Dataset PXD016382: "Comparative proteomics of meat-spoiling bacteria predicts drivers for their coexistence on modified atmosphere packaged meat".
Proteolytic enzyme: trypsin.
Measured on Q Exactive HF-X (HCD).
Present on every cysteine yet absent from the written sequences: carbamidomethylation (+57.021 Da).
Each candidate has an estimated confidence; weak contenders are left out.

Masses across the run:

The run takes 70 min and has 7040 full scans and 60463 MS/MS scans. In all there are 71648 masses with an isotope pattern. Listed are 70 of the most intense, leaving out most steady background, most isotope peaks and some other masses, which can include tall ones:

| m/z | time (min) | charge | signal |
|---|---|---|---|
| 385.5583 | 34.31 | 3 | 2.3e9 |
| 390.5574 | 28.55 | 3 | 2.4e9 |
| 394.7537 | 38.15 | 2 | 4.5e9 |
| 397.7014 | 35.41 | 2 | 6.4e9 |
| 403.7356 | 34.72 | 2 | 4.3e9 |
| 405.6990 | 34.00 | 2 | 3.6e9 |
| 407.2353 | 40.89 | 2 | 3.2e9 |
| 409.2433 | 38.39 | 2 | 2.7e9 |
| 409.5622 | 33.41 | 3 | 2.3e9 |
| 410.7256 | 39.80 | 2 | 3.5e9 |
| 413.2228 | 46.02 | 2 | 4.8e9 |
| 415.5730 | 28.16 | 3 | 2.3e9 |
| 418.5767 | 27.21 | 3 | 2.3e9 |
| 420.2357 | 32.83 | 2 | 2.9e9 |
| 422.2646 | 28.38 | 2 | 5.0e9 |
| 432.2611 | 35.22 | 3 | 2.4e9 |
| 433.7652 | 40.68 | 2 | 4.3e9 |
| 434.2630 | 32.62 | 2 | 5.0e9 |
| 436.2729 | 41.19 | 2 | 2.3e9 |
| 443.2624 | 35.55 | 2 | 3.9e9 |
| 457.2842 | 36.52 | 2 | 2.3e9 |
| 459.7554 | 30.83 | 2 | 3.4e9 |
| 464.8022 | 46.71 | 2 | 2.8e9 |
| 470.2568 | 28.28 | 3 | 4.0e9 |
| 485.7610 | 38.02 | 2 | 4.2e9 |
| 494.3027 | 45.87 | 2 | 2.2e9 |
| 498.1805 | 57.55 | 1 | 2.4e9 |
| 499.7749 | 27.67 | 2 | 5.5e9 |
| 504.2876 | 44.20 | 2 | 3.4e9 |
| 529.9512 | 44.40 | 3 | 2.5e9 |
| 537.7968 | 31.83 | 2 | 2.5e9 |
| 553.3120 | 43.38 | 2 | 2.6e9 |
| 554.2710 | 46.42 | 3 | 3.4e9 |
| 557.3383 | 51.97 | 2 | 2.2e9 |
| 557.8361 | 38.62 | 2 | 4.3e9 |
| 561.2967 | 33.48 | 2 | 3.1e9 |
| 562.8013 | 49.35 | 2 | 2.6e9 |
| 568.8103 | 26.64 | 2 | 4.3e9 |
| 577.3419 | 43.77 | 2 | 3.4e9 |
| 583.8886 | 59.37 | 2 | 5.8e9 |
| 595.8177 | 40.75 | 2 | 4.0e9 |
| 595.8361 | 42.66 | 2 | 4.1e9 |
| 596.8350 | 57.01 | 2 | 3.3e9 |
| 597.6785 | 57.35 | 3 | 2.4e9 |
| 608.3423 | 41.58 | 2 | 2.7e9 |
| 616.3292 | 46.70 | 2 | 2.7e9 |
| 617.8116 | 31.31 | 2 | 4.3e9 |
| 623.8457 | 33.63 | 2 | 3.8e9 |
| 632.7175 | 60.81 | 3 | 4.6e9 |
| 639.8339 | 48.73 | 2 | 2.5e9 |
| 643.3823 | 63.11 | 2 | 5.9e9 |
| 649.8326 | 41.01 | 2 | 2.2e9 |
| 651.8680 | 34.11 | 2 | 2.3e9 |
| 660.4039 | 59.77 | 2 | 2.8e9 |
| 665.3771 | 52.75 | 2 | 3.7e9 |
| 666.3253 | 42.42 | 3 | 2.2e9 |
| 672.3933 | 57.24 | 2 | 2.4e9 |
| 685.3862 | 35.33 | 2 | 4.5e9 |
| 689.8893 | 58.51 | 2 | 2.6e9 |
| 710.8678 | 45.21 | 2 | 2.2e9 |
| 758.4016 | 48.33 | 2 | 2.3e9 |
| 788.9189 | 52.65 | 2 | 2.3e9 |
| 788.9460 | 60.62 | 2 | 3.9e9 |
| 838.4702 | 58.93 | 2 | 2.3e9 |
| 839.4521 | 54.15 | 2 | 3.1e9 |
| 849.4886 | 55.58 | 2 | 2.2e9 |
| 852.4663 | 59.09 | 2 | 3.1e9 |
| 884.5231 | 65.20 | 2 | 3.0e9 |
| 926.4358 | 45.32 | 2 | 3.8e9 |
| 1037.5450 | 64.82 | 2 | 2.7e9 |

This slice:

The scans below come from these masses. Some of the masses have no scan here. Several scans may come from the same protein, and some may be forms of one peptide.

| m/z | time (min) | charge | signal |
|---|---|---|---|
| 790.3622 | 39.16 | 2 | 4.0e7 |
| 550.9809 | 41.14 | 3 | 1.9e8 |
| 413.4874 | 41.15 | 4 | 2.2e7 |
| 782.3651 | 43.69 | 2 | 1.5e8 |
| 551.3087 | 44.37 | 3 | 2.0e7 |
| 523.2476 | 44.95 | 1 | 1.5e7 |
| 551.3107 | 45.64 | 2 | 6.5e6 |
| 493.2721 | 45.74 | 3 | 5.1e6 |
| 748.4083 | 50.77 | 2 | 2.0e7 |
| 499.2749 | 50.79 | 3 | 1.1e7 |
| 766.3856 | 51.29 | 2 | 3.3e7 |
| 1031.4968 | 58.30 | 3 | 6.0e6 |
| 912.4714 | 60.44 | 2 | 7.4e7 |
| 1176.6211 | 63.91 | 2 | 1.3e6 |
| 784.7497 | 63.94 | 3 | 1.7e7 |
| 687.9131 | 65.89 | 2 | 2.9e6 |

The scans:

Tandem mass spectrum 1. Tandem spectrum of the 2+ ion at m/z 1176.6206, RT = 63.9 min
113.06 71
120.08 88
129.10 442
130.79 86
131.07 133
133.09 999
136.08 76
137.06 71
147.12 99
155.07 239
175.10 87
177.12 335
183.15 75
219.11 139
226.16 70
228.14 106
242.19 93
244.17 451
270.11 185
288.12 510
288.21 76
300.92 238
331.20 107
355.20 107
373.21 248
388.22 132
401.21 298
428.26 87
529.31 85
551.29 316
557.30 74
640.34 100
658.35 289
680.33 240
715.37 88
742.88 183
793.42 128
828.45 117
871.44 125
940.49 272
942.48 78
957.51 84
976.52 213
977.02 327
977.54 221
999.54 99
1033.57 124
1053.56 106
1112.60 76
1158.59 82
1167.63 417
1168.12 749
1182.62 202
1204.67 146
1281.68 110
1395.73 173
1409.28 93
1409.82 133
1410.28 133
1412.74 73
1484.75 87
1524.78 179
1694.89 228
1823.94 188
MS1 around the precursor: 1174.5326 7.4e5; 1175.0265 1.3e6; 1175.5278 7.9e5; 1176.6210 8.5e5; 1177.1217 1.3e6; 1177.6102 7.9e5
Peptide call: ESAIKEGLENVEIFIEYGSPK
How sure: very strong, 99%
Could also be: nothing close
Peak assignments: immonium F (120.08), y1-H2O (129.10), immonium Y (136.08), y1 (147.12), y2-H2O (226.16), y2 (244.17), b3-H2O (270.11), b3 (288.12), y3 (331.20), a4 (373.21), y4 (388.22), b4 (401.21), int(IKEG) (428.26), b5 (529.31), y5 (551.29), b6-H2O (640.34), b6 (658.35), y6 (680.33), b7 (715.37), y7 (793.42), b8 (828.45), y8 (940.49), b9 (957.51), y17(2+) (976.52), y17(2+) iso1 (977.02), y9 (1053.56), parent-H2O(2+) (1167.63), parent-NH3(2+) (1168.12), y10 (1182.62), y11 (1281.68), y12 (1395.73), b13 (1412.74), y13 (1524.78), y15 (1694.89), y16 (1823.94)

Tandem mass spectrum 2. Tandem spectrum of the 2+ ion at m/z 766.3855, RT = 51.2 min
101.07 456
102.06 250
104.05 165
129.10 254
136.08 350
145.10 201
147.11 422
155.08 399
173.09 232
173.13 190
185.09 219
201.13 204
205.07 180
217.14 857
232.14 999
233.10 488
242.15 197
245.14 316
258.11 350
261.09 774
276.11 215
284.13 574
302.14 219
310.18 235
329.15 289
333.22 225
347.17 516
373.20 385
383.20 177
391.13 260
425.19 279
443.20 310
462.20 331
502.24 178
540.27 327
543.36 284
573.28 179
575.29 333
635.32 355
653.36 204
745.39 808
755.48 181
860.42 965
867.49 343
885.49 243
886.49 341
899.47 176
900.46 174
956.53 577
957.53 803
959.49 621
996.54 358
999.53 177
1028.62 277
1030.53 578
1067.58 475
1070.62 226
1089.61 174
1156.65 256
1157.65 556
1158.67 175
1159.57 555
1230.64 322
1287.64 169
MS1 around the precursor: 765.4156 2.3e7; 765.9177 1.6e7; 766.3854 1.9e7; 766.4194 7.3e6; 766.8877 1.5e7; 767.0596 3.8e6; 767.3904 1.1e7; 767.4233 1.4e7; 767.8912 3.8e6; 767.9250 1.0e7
Peptide call: ATEYAETLLTEYK
How sure: strong, 90%
Could also be: nothing close
Peak assignments: immonium E (102.06), y1-H2O (129.10), immonium Y (136.08), a2 (145.10), y1 (147.11), b2-H2O (155.08), b2 (173.09), b3-H2O (284.13), b3 (302.14), y2 (310.18), y4 (540.27), y5 (653.36), y7 (867.49), y8 (996.54), y9 (1067.58), y10 (1230.64)
Probably co-isolated: EMISIANNNPLSVK/2 at m/z 765.42, with b2 (261.09), y3 (333.22), y5 (543.36), y8 (885.49), y9 (956.53), y11 (1156.65)

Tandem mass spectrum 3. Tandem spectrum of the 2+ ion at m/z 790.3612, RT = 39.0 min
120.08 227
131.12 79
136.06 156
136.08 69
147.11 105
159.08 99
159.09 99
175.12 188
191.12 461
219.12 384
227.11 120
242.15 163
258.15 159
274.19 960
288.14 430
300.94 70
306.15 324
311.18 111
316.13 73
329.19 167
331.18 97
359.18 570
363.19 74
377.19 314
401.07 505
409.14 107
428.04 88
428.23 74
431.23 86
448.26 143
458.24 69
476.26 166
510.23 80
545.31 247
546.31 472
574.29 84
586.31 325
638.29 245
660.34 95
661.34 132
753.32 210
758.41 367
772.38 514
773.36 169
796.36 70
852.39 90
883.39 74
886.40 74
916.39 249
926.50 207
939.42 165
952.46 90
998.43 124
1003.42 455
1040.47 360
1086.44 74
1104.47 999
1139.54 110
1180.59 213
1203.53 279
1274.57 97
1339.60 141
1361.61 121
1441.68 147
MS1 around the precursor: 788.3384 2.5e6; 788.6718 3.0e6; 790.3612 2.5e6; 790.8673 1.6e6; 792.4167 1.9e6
Peptide call: AFSAVTSYDGAM(ox)TDK
How sure: very strong, 99%
Could also be: nothing close
Peak assignments: immonium F (120.08), immonium Y (136.08), y1 (147.11), int(SA) (159.08), a2 (191.12), b2 (219.12), int(SAV) (258.15), b3-H2O (288.14), b3 (306.15), b4-H2O (359.18), y3 (363.19), b4 (377.19), a5 (448.26), b5-H2O (458.24), b5 (476.26), y4 (510.23), y6-CH4SO (574.29), y6 (638.29), y7 (753.32), y8-CH4SO (852.39), y8 (916.39), y9-CH4SO (939.42), y9 (1003.42), y10-CH4SO (1040.47), y10-H2O (1086.44), y10 (1104.47), y11-CH4SO (1139.54), y11 (1203.53), y12 (1274.57), y13 (1361.61)

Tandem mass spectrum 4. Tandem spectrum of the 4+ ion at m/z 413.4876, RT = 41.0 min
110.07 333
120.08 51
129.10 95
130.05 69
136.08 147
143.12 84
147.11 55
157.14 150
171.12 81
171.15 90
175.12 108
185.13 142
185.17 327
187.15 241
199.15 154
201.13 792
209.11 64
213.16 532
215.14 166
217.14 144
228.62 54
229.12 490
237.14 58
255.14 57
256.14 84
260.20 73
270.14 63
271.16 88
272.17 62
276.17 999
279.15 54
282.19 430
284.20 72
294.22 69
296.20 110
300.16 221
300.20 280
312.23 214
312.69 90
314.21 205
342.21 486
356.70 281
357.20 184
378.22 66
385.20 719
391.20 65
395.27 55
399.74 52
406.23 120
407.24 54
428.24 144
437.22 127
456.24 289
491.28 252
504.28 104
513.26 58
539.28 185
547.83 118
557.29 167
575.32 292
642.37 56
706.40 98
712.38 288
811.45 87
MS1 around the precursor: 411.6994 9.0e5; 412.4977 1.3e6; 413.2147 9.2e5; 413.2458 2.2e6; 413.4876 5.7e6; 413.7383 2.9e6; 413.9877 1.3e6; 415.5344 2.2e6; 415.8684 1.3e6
Peptide call: RNNATLGLVHAIDTR
How sure: very strong, 99%
Could also be: nothing close
Peak assignments: immonium H (110.07), int(LG-CO) (143.12), int(AI-CO) (157.14), int(LG) (171.12), y1 (175.12), int(AI) (185.13), int(LV-CO) (185.17), int(TL-CO) (187.15), int(ID-CO) (201.13), int(HA) (209.11), int(LV) (213.16), int(TL) (215.14), b4(2+) (228.62), int(ID) (229.12), int(VH) (237.14), b5-H2O(2+) (270.14), b2 (271.16), y2 (276.17), b5(2+) (279.15), int(LGL) (284.20), int(AID) (300.16), y6(2+) (356.70), a3 (357.20), b3 (385.20), y3 (391.20), y7(2+) (406.23), int(GLVH) (407.24), a4 (428.24), int(HAID) (437.22), b4 (456.24), y9(2+) (491.28), y4 (504.28), b5-H2O (539.28), y10(2+) (547.83), b5 (557.29), y5 (575.32), y6 (712.38), y7 (811.45)

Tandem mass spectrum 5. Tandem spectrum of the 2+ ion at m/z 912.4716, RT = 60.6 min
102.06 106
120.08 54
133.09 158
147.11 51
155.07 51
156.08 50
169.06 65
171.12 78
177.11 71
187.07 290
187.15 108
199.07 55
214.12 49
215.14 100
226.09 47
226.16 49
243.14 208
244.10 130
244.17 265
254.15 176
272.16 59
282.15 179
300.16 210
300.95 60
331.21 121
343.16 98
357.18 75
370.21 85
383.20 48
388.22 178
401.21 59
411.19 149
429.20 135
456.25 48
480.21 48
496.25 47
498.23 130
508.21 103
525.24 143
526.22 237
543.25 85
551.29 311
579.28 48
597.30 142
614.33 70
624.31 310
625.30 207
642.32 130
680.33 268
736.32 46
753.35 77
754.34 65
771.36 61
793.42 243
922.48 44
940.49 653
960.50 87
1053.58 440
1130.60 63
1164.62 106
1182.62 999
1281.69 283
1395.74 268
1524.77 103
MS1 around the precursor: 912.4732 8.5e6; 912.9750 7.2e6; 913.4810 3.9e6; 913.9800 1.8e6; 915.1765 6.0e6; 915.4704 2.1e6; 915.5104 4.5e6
Relative to scan 1, this peptide measures about 528.30 Da lighter. Recurring here: scan 1's y6, y7, y8, y9, y10, y11, y12 and y13. Moved by the same mass: scan 1's b7 to 187.07 (b2 here), b8 to 300.16 (b3 here), b9 to 429.20 (b4 here).
Peptide call: EGLENVEIFIEYGSPK
How sure: very strong, 99%
Could also be: nothing close
Peak assignments: a1 (102.06), immonium F (120.08), y1 (147.11), b2-H2O (169.06), int(GL) (171.12), b2 (187.07), int(NV) (214.12), int(LE-CO) (215.14), int(EN-H2O) (226.09), y2-H2O (226.16), int(LE) (243.14), int(EN) (244.10), y2 (244.17), a3 (272.16), b3-H2O (282.15), b3 (300.16), y3 (331.21), int(ENV) (343.16), int(LEN) (357.18), y4-H2O (370.21), y4 (388.22), a4 (401.21), b4-H2O (411.19), b4 (429.20), int(LENV) (456.25), b5-H2O (525.24), b5-NH3 (526.22), b5 (543.25), y5 (551.29), b6-H2O (624.31), b6-NH3 (625.30), b6 (642.32), y6 (680.33), b7-H2O (753.35), b7-NH3 (754.34), b7 (771.36), y7 (793.42), y8-H2O (922.48), y8 (940.49), y9 (1053.58), y10-H2O (1164.62), y10 (1182.62), y11 (1281.69), y12 (1395.74), y13 (1524.77)

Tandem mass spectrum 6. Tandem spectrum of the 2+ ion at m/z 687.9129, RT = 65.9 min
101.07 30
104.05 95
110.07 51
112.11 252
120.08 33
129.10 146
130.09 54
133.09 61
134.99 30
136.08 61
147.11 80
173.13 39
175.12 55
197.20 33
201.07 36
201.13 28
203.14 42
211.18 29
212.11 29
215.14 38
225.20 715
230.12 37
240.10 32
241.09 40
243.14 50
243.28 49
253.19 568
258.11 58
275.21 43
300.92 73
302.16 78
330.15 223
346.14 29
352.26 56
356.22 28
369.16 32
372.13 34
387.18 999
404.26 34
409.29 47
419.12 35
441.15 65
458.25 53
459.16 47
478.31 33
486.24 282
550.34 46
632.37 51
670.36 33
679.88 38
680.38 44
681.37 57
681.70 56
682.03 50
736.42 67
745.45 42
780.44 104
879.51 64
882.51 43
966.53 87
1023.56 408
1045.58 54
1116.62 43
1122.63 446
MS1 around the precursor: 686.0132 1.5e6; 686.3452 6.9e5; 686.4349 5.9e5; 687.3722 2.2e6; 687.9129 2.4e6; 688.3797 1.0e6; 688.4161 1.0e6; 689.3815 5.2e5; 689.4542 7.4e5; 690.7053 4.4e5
Peptide call: (+26)-LLVGSVTEYVIR
How sure: moderate, 75%
Could also be: nothing close
Peak assignments: a1 (112.11), immonium Y (136.08), int(VT-CO) (173.13), y1 (175.12), int(VT) (201.13), a2 (225.20), b2 (253.19), b3 (352.26), b4 (409.29), b5-H2O (478.31), y4 (550.34), y6 (780.44), y7 (879.51), y8 (966.53), y9 (1023.56), y10 (1122.63)

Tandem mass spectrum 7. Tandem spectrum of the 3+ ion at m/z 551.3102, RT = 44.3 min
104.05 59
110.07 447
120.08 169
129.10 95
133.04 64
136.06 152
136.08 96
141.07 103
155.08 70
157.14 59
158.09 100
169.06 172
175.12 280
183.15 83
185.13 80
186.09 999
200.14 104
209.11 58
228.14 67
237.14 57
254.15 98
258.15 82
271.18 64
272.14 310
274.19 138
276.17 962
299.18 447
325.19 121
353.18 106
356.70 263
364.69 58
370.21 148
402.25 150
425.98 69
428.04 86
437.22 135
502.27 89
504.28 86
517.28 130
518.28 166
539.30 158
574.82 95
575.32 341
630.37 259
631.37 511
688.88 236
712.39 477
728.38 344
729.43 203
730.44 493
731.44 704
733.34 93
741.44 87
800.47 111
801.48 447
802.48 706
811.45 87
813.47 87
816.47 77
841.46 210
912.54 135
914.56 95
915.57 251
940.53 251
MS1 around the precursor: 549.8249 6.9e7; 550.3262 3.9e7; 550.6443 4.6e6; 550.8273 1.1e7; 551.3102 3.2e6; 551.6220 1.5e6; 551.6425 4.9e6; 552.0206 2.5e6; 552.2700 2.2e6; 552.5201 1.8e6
Relative to scan 4, this peptide measures about 0.99 Da heavier. Recurring here: that scan's y1, y2, y4, y5, y6(2+) and y7. Shifted by that mass: scan 4's b2 to 272.14.
Peptide call: RN(deam)NATLGLVHAIDTR
How sure: moderate, 80%
Could also be: RNN(deam)ATLGLVHAIDTR (very weak, 5%)
Peak assignments under the best match: immonium H (110.07), y1-NH3 (158.09), y1 (175.12), b2 (272.14), y2 (276.17), y6(2+) (356.70), b7(2+) (364.69), int(HAID) (437.22), y4 (504.28), b10(2+) (539.30), b11(2+) (574.82), y5 (575.32), b12(2+) (631.37), b13(2+) (688.88), b7 (728.38), y7 (811.45), a8 (813.47), b8 (841.46), a9 (912.54), b9 (940.53)

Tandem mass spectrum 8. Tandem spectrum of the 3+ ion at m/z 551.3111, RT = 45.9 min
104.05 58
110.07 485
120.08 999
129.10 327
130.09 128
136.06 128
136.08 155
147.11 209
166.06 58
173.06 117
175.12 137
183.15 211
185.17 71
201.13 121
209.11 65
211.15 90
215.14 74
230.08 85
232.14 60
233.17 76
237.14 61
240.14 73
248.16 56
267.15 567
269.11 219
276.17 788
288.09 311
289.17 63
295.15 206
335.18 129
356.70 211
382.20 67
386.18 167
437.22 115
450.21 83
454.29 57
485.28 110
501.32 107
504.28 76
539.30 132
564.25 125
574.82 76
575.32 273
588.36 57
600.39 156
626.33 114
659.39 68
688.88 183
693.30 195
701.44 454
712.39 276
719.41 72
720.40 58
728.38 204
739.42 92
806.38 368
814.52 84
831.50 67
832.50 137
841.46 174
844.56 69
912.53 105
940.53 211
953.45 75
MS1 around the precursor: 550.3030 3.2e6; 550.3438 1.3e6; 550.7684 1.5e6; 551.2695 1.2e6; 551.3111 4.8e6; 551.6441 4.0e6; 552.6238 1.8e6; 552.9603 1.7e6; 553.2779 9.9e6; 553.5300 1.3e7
Relative to scan 4, the neutral mass is about 0.99 Da heavier. Shared peaks include scan 4's y1, y2, y4, y5, y6 and y6(2+). Moved by the same mass: scan 4's b3 to 386.18.
Peptide call: RNN(deam)ATLGLVHAIDTR
How sure: weak, 60%
Could also be: RN(deam)NATLGLVHAIDTR (very weak, 35%)
Peak assignments under the best match: immonium H (110.07), y1 (175.12), y2 (276.17), y6(2+) (356.70), b3 (386.18), int(HAID) (437.22), y4 (504.28), b10(2+) (539.30), b11(2+) (574.82), y5 (575.32), b13(2+) (688.88), y6 (712.39), b7 (728.38), b8 (841.46), a9 (912.53), b9 (940.53)

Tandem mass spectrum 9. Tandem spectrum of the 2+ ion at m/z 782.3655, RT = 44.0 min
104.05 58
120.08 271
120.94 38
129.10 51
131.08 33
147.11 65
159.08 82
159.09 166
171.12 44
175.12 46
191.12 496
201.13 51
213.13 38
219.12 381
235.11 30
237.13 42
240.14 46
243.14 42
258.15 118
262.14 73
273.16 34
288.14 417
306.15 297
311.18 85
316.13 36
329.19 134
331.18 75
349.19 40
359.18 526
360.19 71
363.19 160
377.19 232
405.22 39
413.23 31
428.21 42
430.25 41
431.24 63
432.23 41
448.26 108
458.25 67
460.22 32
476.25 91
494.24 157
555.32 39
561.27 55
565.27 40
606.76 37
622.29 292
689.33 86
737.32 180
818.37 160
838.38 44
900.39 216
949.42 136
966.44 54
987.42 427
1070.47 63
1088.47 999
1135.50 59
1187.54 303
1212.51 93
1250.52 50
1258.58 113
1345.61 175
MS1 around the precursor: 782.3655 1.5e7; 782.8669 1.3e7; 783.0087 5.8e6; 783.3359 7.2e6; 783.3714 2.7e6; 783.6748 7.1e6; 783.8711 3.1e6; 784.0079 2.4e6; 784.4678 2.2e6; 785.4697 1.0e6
Against scan 3, the neutral mass is about 15.99 Da lighter. The peaks in common include scan 3's b2, b3, b4, b5, y1 and y3. Shifted by that mass: scan 3's y4 to 494.24, y6 to 622.29, y7 to 737.32, y8 to 900.39, y9 to 987.42.
Peptide call: AFSAVTSYDGAMTDK
How sure: very strong, 99%
Could also be: nothing close
Peak assignments: immonium M (104.05), immonium F (120.08), y1-H2O (129.10), int(SA-CO) (131.08), y1 (147.11), int(SA) (159.08), a2 (191.12), int(VT) (201.13), b2 (219.12), int(FS) (235.11), int(SAV-H2O) (240.14), int(SAV) (258.15), y2 (262.14), b3-H2O (288.14), b3 (306.15), a4 (349.19), b4-H2O (359.18), y3 (363.19), b4 (377.19), int(FSAV) (405.22), a5 (448.26), b5-H2O (458.25), b5 (476.25), y4 (494.24), y5 (565.27), y6 (622.29), y7 (737.32), y8 (900.39), y9 (987.42), y10-H2O (1070.47), y10 (1088.47), y11 (1187.54), y12 (1258.58), y13 (1345.61)
Probably co-isolated: IGETHDGGAQMDWMEQEQER/3 at m/z 783.01, with b2 (171.12), y1 (175.12), y3 (432.23), y4 (561.27), y5 (689.33), y6 (818.37), b9 (838.38), y7 (949.42), b10 (966.44), y8 (1135.50), b12 (1212.51), y9 (1250.52)

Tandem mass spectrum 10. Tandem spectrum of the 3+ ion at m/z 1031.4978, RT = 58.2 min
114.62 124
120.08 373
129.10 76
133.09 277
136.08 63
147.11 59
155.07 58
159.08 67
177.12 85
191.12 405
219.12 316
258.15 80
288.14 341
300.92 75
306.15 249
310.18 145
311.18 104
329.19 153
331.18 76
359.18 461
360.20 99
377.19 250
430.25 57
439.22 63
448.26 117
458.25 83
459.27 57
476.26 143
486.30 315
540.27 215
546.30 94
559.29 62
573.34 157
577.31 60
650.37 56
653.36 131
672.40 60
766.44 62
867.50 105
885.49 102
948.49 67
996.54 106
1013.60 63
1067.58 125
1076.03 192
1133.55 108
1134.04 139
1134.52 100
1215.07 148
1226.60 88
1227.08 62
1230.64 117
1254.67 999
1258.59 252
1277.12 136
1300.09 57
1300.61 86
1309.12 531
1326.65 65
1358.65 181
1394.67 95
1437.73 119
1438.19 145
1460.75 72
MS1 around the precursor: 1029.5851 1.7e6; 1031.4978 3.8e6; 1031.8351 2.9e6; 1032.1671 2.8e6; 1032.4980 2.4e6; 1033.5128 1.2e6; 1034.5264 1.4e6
Against scan 3, this peptide measures about 1512.76 Da heavier. Shared peaks include that scan's b2, b3, b4, b5 and y1.
Peptide call: AFSAVTSYDGAM(ox)TDKATEYAETLLTEYK
How sure: very strong, 99%
Could also be: nothing close
Peak assignments: immonium F (120.08), y1-H2O (129.10), immonium Y (136.08), y1 (147.11), int(SA) (159.08), a2 (191.12), b2 (219.12), int(SAV) (258.15), b3-H2O (288.14), b3 (306.15), y2 (310.18), b4-H2O (359.18), b4 (377.19), y3 (439.22), a5 (448.26), b5-H2O (458.25), b5 (476.26), y4 (540.27), b6-H2O (559.29), b6 (577.31), y5 (653.36), y6 (766.44), y7 (867.50), y8 (996.54), y9 (1067.58), y19(2+) (1076.03), y20(2+) (1133.55), y21(2+) (1215.07), y10 (1230.64), y22(2+) (1258.59), b24(2+) (1277.12), y23-NH3(2+) (1300.61), y23(2+) (1309.12), y24-CH4SO(2+) (1326.65), y24(2+) (1358.65), y12 (1460.75)

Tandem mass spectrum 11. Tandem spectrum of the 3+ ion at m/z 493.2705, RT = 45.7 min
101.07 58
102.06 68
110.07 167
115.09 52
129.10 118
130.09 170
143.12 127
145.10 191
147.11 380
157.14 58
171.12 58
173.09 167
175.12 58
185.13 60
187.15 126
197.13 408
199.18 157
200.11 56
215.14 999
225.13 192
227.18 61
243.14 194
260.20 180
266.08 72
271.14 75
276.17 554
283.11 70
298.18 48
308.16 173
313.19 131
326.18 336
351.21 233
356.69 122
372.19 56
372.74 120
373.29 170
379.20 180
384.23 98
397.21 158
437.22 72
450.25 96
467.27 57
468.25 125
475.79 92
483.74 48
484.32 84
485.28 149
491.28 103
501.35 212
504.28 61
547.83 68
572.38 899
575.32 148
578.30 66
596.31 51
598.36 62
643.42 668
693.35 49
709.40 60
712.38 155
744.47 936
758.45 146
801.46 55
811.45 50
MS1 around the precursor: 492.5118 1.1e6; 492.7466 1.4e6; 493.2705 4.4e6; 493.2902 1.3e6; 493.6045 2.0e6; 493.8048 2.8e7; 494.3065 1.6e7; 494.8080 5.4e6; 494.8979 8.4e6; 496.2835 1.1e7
Peptide call: N(-nh3)NATLGLVHAIDTR
How sure: very weak, 35%
Could also be: NN(-nh3)ATLGLVHAIDTR (very weak, 35%)
Peak assignments under the best match: immonium H (110.07), y1 (175.12), b3-NH3 (266.08), y2 (276.17), b3 (283.11), y6(2+) (356.69), y9(2+) (491.28), y4 (504.28), y10(2+) (547.83), y5 (575.32), y6 (712.38), y7 (811.45)

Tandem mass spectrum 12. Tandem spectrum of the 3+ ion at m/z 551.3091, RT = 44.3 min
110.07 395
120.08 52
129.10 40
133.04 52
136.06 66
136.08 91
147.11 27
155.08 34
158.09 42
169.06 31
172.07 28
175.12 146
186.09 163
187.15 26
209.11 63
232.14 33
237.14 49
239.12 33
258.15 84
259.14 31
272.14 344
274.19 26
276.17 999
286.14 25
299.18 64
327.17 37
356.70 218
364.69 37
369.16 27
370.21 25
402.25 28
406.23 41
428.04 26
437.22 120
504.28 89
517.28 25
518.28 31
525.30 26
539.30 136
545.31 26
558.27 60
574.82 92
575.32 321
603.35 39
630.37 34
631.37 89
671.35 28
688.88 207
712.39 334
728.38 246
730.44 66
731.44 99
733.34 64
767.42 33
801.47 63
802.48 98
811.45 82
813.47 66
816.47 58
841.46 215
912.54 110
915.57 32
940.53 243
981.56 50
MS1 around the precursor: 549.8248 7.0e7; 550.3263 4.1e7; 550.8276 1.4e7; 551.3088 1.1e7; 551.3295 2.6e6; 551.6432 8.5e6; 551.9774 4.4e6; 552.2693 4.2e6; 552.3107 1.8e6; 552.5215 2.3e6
Relative to scan 4, this peptide measures about 0.98 Da heavier. Recurring here: that scan's y1, y2, y4, y5, y6, y6(2+), y7 and y7(2+). Shifted by that mass: that scan's b2 to 272.14, b5 to 558.27.
Peptide call: RN(deam)NATLGLVHAIDTR
How sure: moderate, 80%
Could also be: RNN(deam)ATLGLVHAIDTR (very weak, 10%)
Peak assignments under the best match: immonium H (110.07), y1-NH3 (158.09), y1 (175.12), int(NA) (186.09), int(HA) (209.11), int(VH) (237.14), y2-NH3 (259.14), b2 (272.14), y2 (276.17), b6-H2O(2+) (327.17), y6(2+) (356.70), b7(2+) (364.69), y7(2+) (406.23), int(HAID) (437.22), y4 (504.28), b10(2+) (539.30), b5 (558.27), b11(2+) (574.82), y5 (575.32), b12(2+) (631.37), b6 (671.35), b13(2+) (688.88), y6 (712.39), b7 (728.38), y7 (811.45), a8 (813.47), b8 (841.46), a9 (912.54), b9 (940.53), y9 (981.56)

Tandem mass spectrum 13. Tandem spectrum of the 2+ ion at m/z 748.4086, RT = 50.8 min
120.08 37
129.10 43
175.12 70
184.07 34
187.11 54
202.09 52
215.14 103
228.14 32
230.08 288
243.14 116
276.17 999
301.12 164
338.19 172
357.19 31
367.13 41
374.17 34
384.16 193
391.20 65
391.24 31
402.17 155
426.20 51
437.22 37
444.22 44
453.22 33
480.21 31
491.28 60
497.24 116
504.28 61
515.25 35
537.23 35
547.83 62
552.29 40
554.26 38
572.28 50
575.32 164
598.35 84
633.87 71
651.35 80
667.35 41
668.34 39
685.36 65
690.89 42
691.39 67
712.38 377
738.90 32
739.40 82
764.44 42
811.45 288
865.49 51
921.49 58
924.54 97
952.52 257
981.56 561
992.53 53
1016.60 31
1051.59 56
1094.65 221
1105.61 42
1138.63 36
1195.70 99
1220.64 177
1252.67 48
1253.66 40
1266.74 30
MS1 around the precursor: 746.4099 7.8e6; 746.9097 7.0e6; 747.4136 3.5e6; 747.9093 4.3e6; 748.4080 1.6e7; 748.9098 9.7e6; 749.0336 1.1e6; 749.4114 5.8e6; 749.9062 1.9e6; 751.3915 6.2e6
Compared with scan 4, this peptide measures about 155.12 Da lighter. The peaks in common include scan 4's y2, y3, y4, y5, y6, y7, y9(2+) and y10(2+). Moved by the same mass: that scan's b3 to 230.08 (b2 here), b4 to 301.12 (b3 here), b5 to 402.17 (b4 here).
Peptide call: N(deam)NATLGLVHAIDTR
How sure: strong, 95%
Could also be: nothing close
Peak assignments: y1 (175.12), a2 (202.09), int(TL) (215.14), b2 (230.08), y2 (276.17), b3 (301.12), y3-NH3 (374.17), b4-H2O (384.16), y3 (391.20), b4 (402.17), int(HAID) (437.22), y9(2+) (491.28), b5-H2O (497.24), y4 (504.28), b5 (515.25), y10(2+) (547.83), b6-H2O (554.26), b6 (572.28), y5 (575.32), y11(2+) (598.35), y12(2+) (633.87), b7-H2O (667.35), b7-NH3 (668.34), b7 (685.36), y13(2+) (690.89), y13(2+) iso1 (691.39), y6 (712.38), parent-H2O(2+) (739.40), y7 (811.45), b9 (921.49), y8 (924.54), y9 (981.56), b10 (992.53), y10 (1094.65), b11 (1105.61), y11 (1195.70), b12 (1220.64), y12 (1266.74)

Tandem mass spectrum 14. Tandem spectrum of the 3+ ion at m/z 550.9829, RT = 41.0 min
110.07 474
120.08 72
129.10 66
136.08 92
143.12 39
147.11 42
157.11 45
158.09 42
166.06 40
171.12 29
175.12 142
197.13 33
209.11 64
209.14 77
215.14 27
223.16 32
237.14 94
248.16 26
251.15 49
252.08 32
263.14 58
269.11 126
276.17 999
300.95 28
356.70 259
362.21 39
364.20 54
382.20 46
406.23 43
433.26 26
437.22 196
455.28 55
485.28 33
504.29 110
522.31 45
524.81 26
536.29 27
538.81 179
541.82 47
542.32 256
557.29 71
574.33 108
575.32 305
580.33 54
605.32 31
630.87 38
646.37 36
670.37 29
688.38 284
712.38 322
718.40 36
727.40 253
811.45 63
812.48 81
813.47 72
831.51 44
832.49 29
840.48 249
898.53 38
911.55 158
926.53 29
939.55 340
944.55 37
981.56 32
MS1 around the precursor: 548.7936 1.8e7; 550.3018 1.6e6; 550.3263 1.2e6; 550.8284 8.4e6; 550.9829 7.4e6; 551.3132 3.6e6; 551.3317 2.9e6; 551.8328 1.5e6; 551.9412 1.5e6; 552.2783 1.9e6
The same neutral mass as scan 4, at another charge and at about the same time. Shared peaks include that scan's y1, y2, y4, y5, y6, y6(2+), y7 and y7(2+).
Peptide call: RNNATLGLVHAIDTR
How sure: very strong, 99%
Could also be: nothing close
Peak assignments: immonium H (110.07), int(LG-CO) (143.12), y1-H2O (157.11), y1-NH3 (158.09), int(LG) (171.12), y1 (175.12), int(TL-H2O) (197.13), int(HA) (209.11), int(VH-CO) (209.14), int(TL) (215.14), int(VH) (237.14), y2 (276.17), y6(2+) (356.70), b7(2+) (364.20), y7(2+) (406.23), int(HAID) (437.22), y4 (504.29), b10(2+) (538.81), b5 (557.29), b11(2+) (574.33), y5 (575.32), b12(2+) (630.87), b6 (670.37), b13(2+) (688.38), y6 (712.38), b7 (727.40), y7 (811.45), a8 (812.48), b8 (840.48), a9 (911.55), b9 (939.55), y9 (981.56)
Probably co-isolated: RGLQPFGGIR/2 at m/z 550.83, with b4 (455.28), y6 (646.37), b9 (926.53), y9 (944.55)

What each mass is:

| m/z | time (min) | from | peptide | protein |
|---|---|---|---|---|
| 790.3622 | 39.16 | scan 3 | AFSAVTSYDGAM(ox)TDK | Universal stress protein (A0A1D2JZV5) |
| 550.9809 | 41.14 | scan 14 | RNNATLGLVHAIDTR | Universal stress protein (A0A1D2JZV5) |
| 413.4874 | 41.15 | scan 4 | RNNATLGLVHAIDTR | Universal stress protein (A0A1D2JZV5) |
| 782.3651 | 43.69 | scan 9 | AFSAVTSYDGAMTDK | Universal stress protein (A0A1D2JZV5) |
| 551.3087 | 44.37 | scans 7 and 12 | RN(deam)NATLGLVHAIDTR (site uncertain) | Universal stress protein (A0A1D2JZV5) |
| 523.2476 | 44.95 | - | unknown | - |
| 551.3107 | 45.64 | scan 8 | RNN(deam)ATLGLVHAIDTR (site uncertain) | Universal stress protein (A0A1D2JZV5) |
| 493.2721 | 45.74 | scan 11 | N(-nh3)NATLGLVHAIDTR (only a guess) | Universal stress protein (A0A1D2JZV5), if the peptide is right |
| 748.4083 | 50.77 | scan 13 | N(deam)NATLGLVHAIDTR | Universal stress protein (A0A1D2JZV5) |
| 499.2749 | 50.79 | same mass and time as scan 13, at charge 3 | N(deam)NATLGLVHAIDTR | Universal stress protein (A0A1D2JZV5) |
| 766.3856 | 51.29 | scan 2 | ATEYAETLLTEYK | Universal stress protein (A0A1D2JZV5) |
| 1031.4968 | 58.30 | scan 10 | AFSAVTSYDGAM(ox)TDKATEYAETLLTEYK | Universal stress protein (A0A1D2JZV5) |
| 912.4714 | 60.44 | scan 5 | EGLENVEIFIEYGSPK | Universal stress protein (A0A1D2JZV5) |
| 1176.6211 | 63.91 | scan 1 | ESAIKEGLENVEIFIEYGSPK | Universal stress protein (A0A1D2JZV5) |
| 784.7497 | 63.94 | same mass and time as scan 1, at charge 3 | ESAIKEGLENVEIFIEYGSPK | Universal stress protein (A0A1D2JZV5) |
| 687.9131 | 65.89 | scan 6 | (+26)-LLVGSVTEYVIR (uncertain) | Universal stress protein (A0A1D2JZV5), if the peptide is right |

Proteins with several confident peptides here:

- Scans 1, 2, 3, 4, 5, 7, 8, 9, 10, 12, 13 and 14: 7 peptides of Universal stress protein (BTBSAS_10282, A0A1D2JZV5). These scans cover residues 31-94 of its 153 residues. Scans 6 and 11 may belong here too.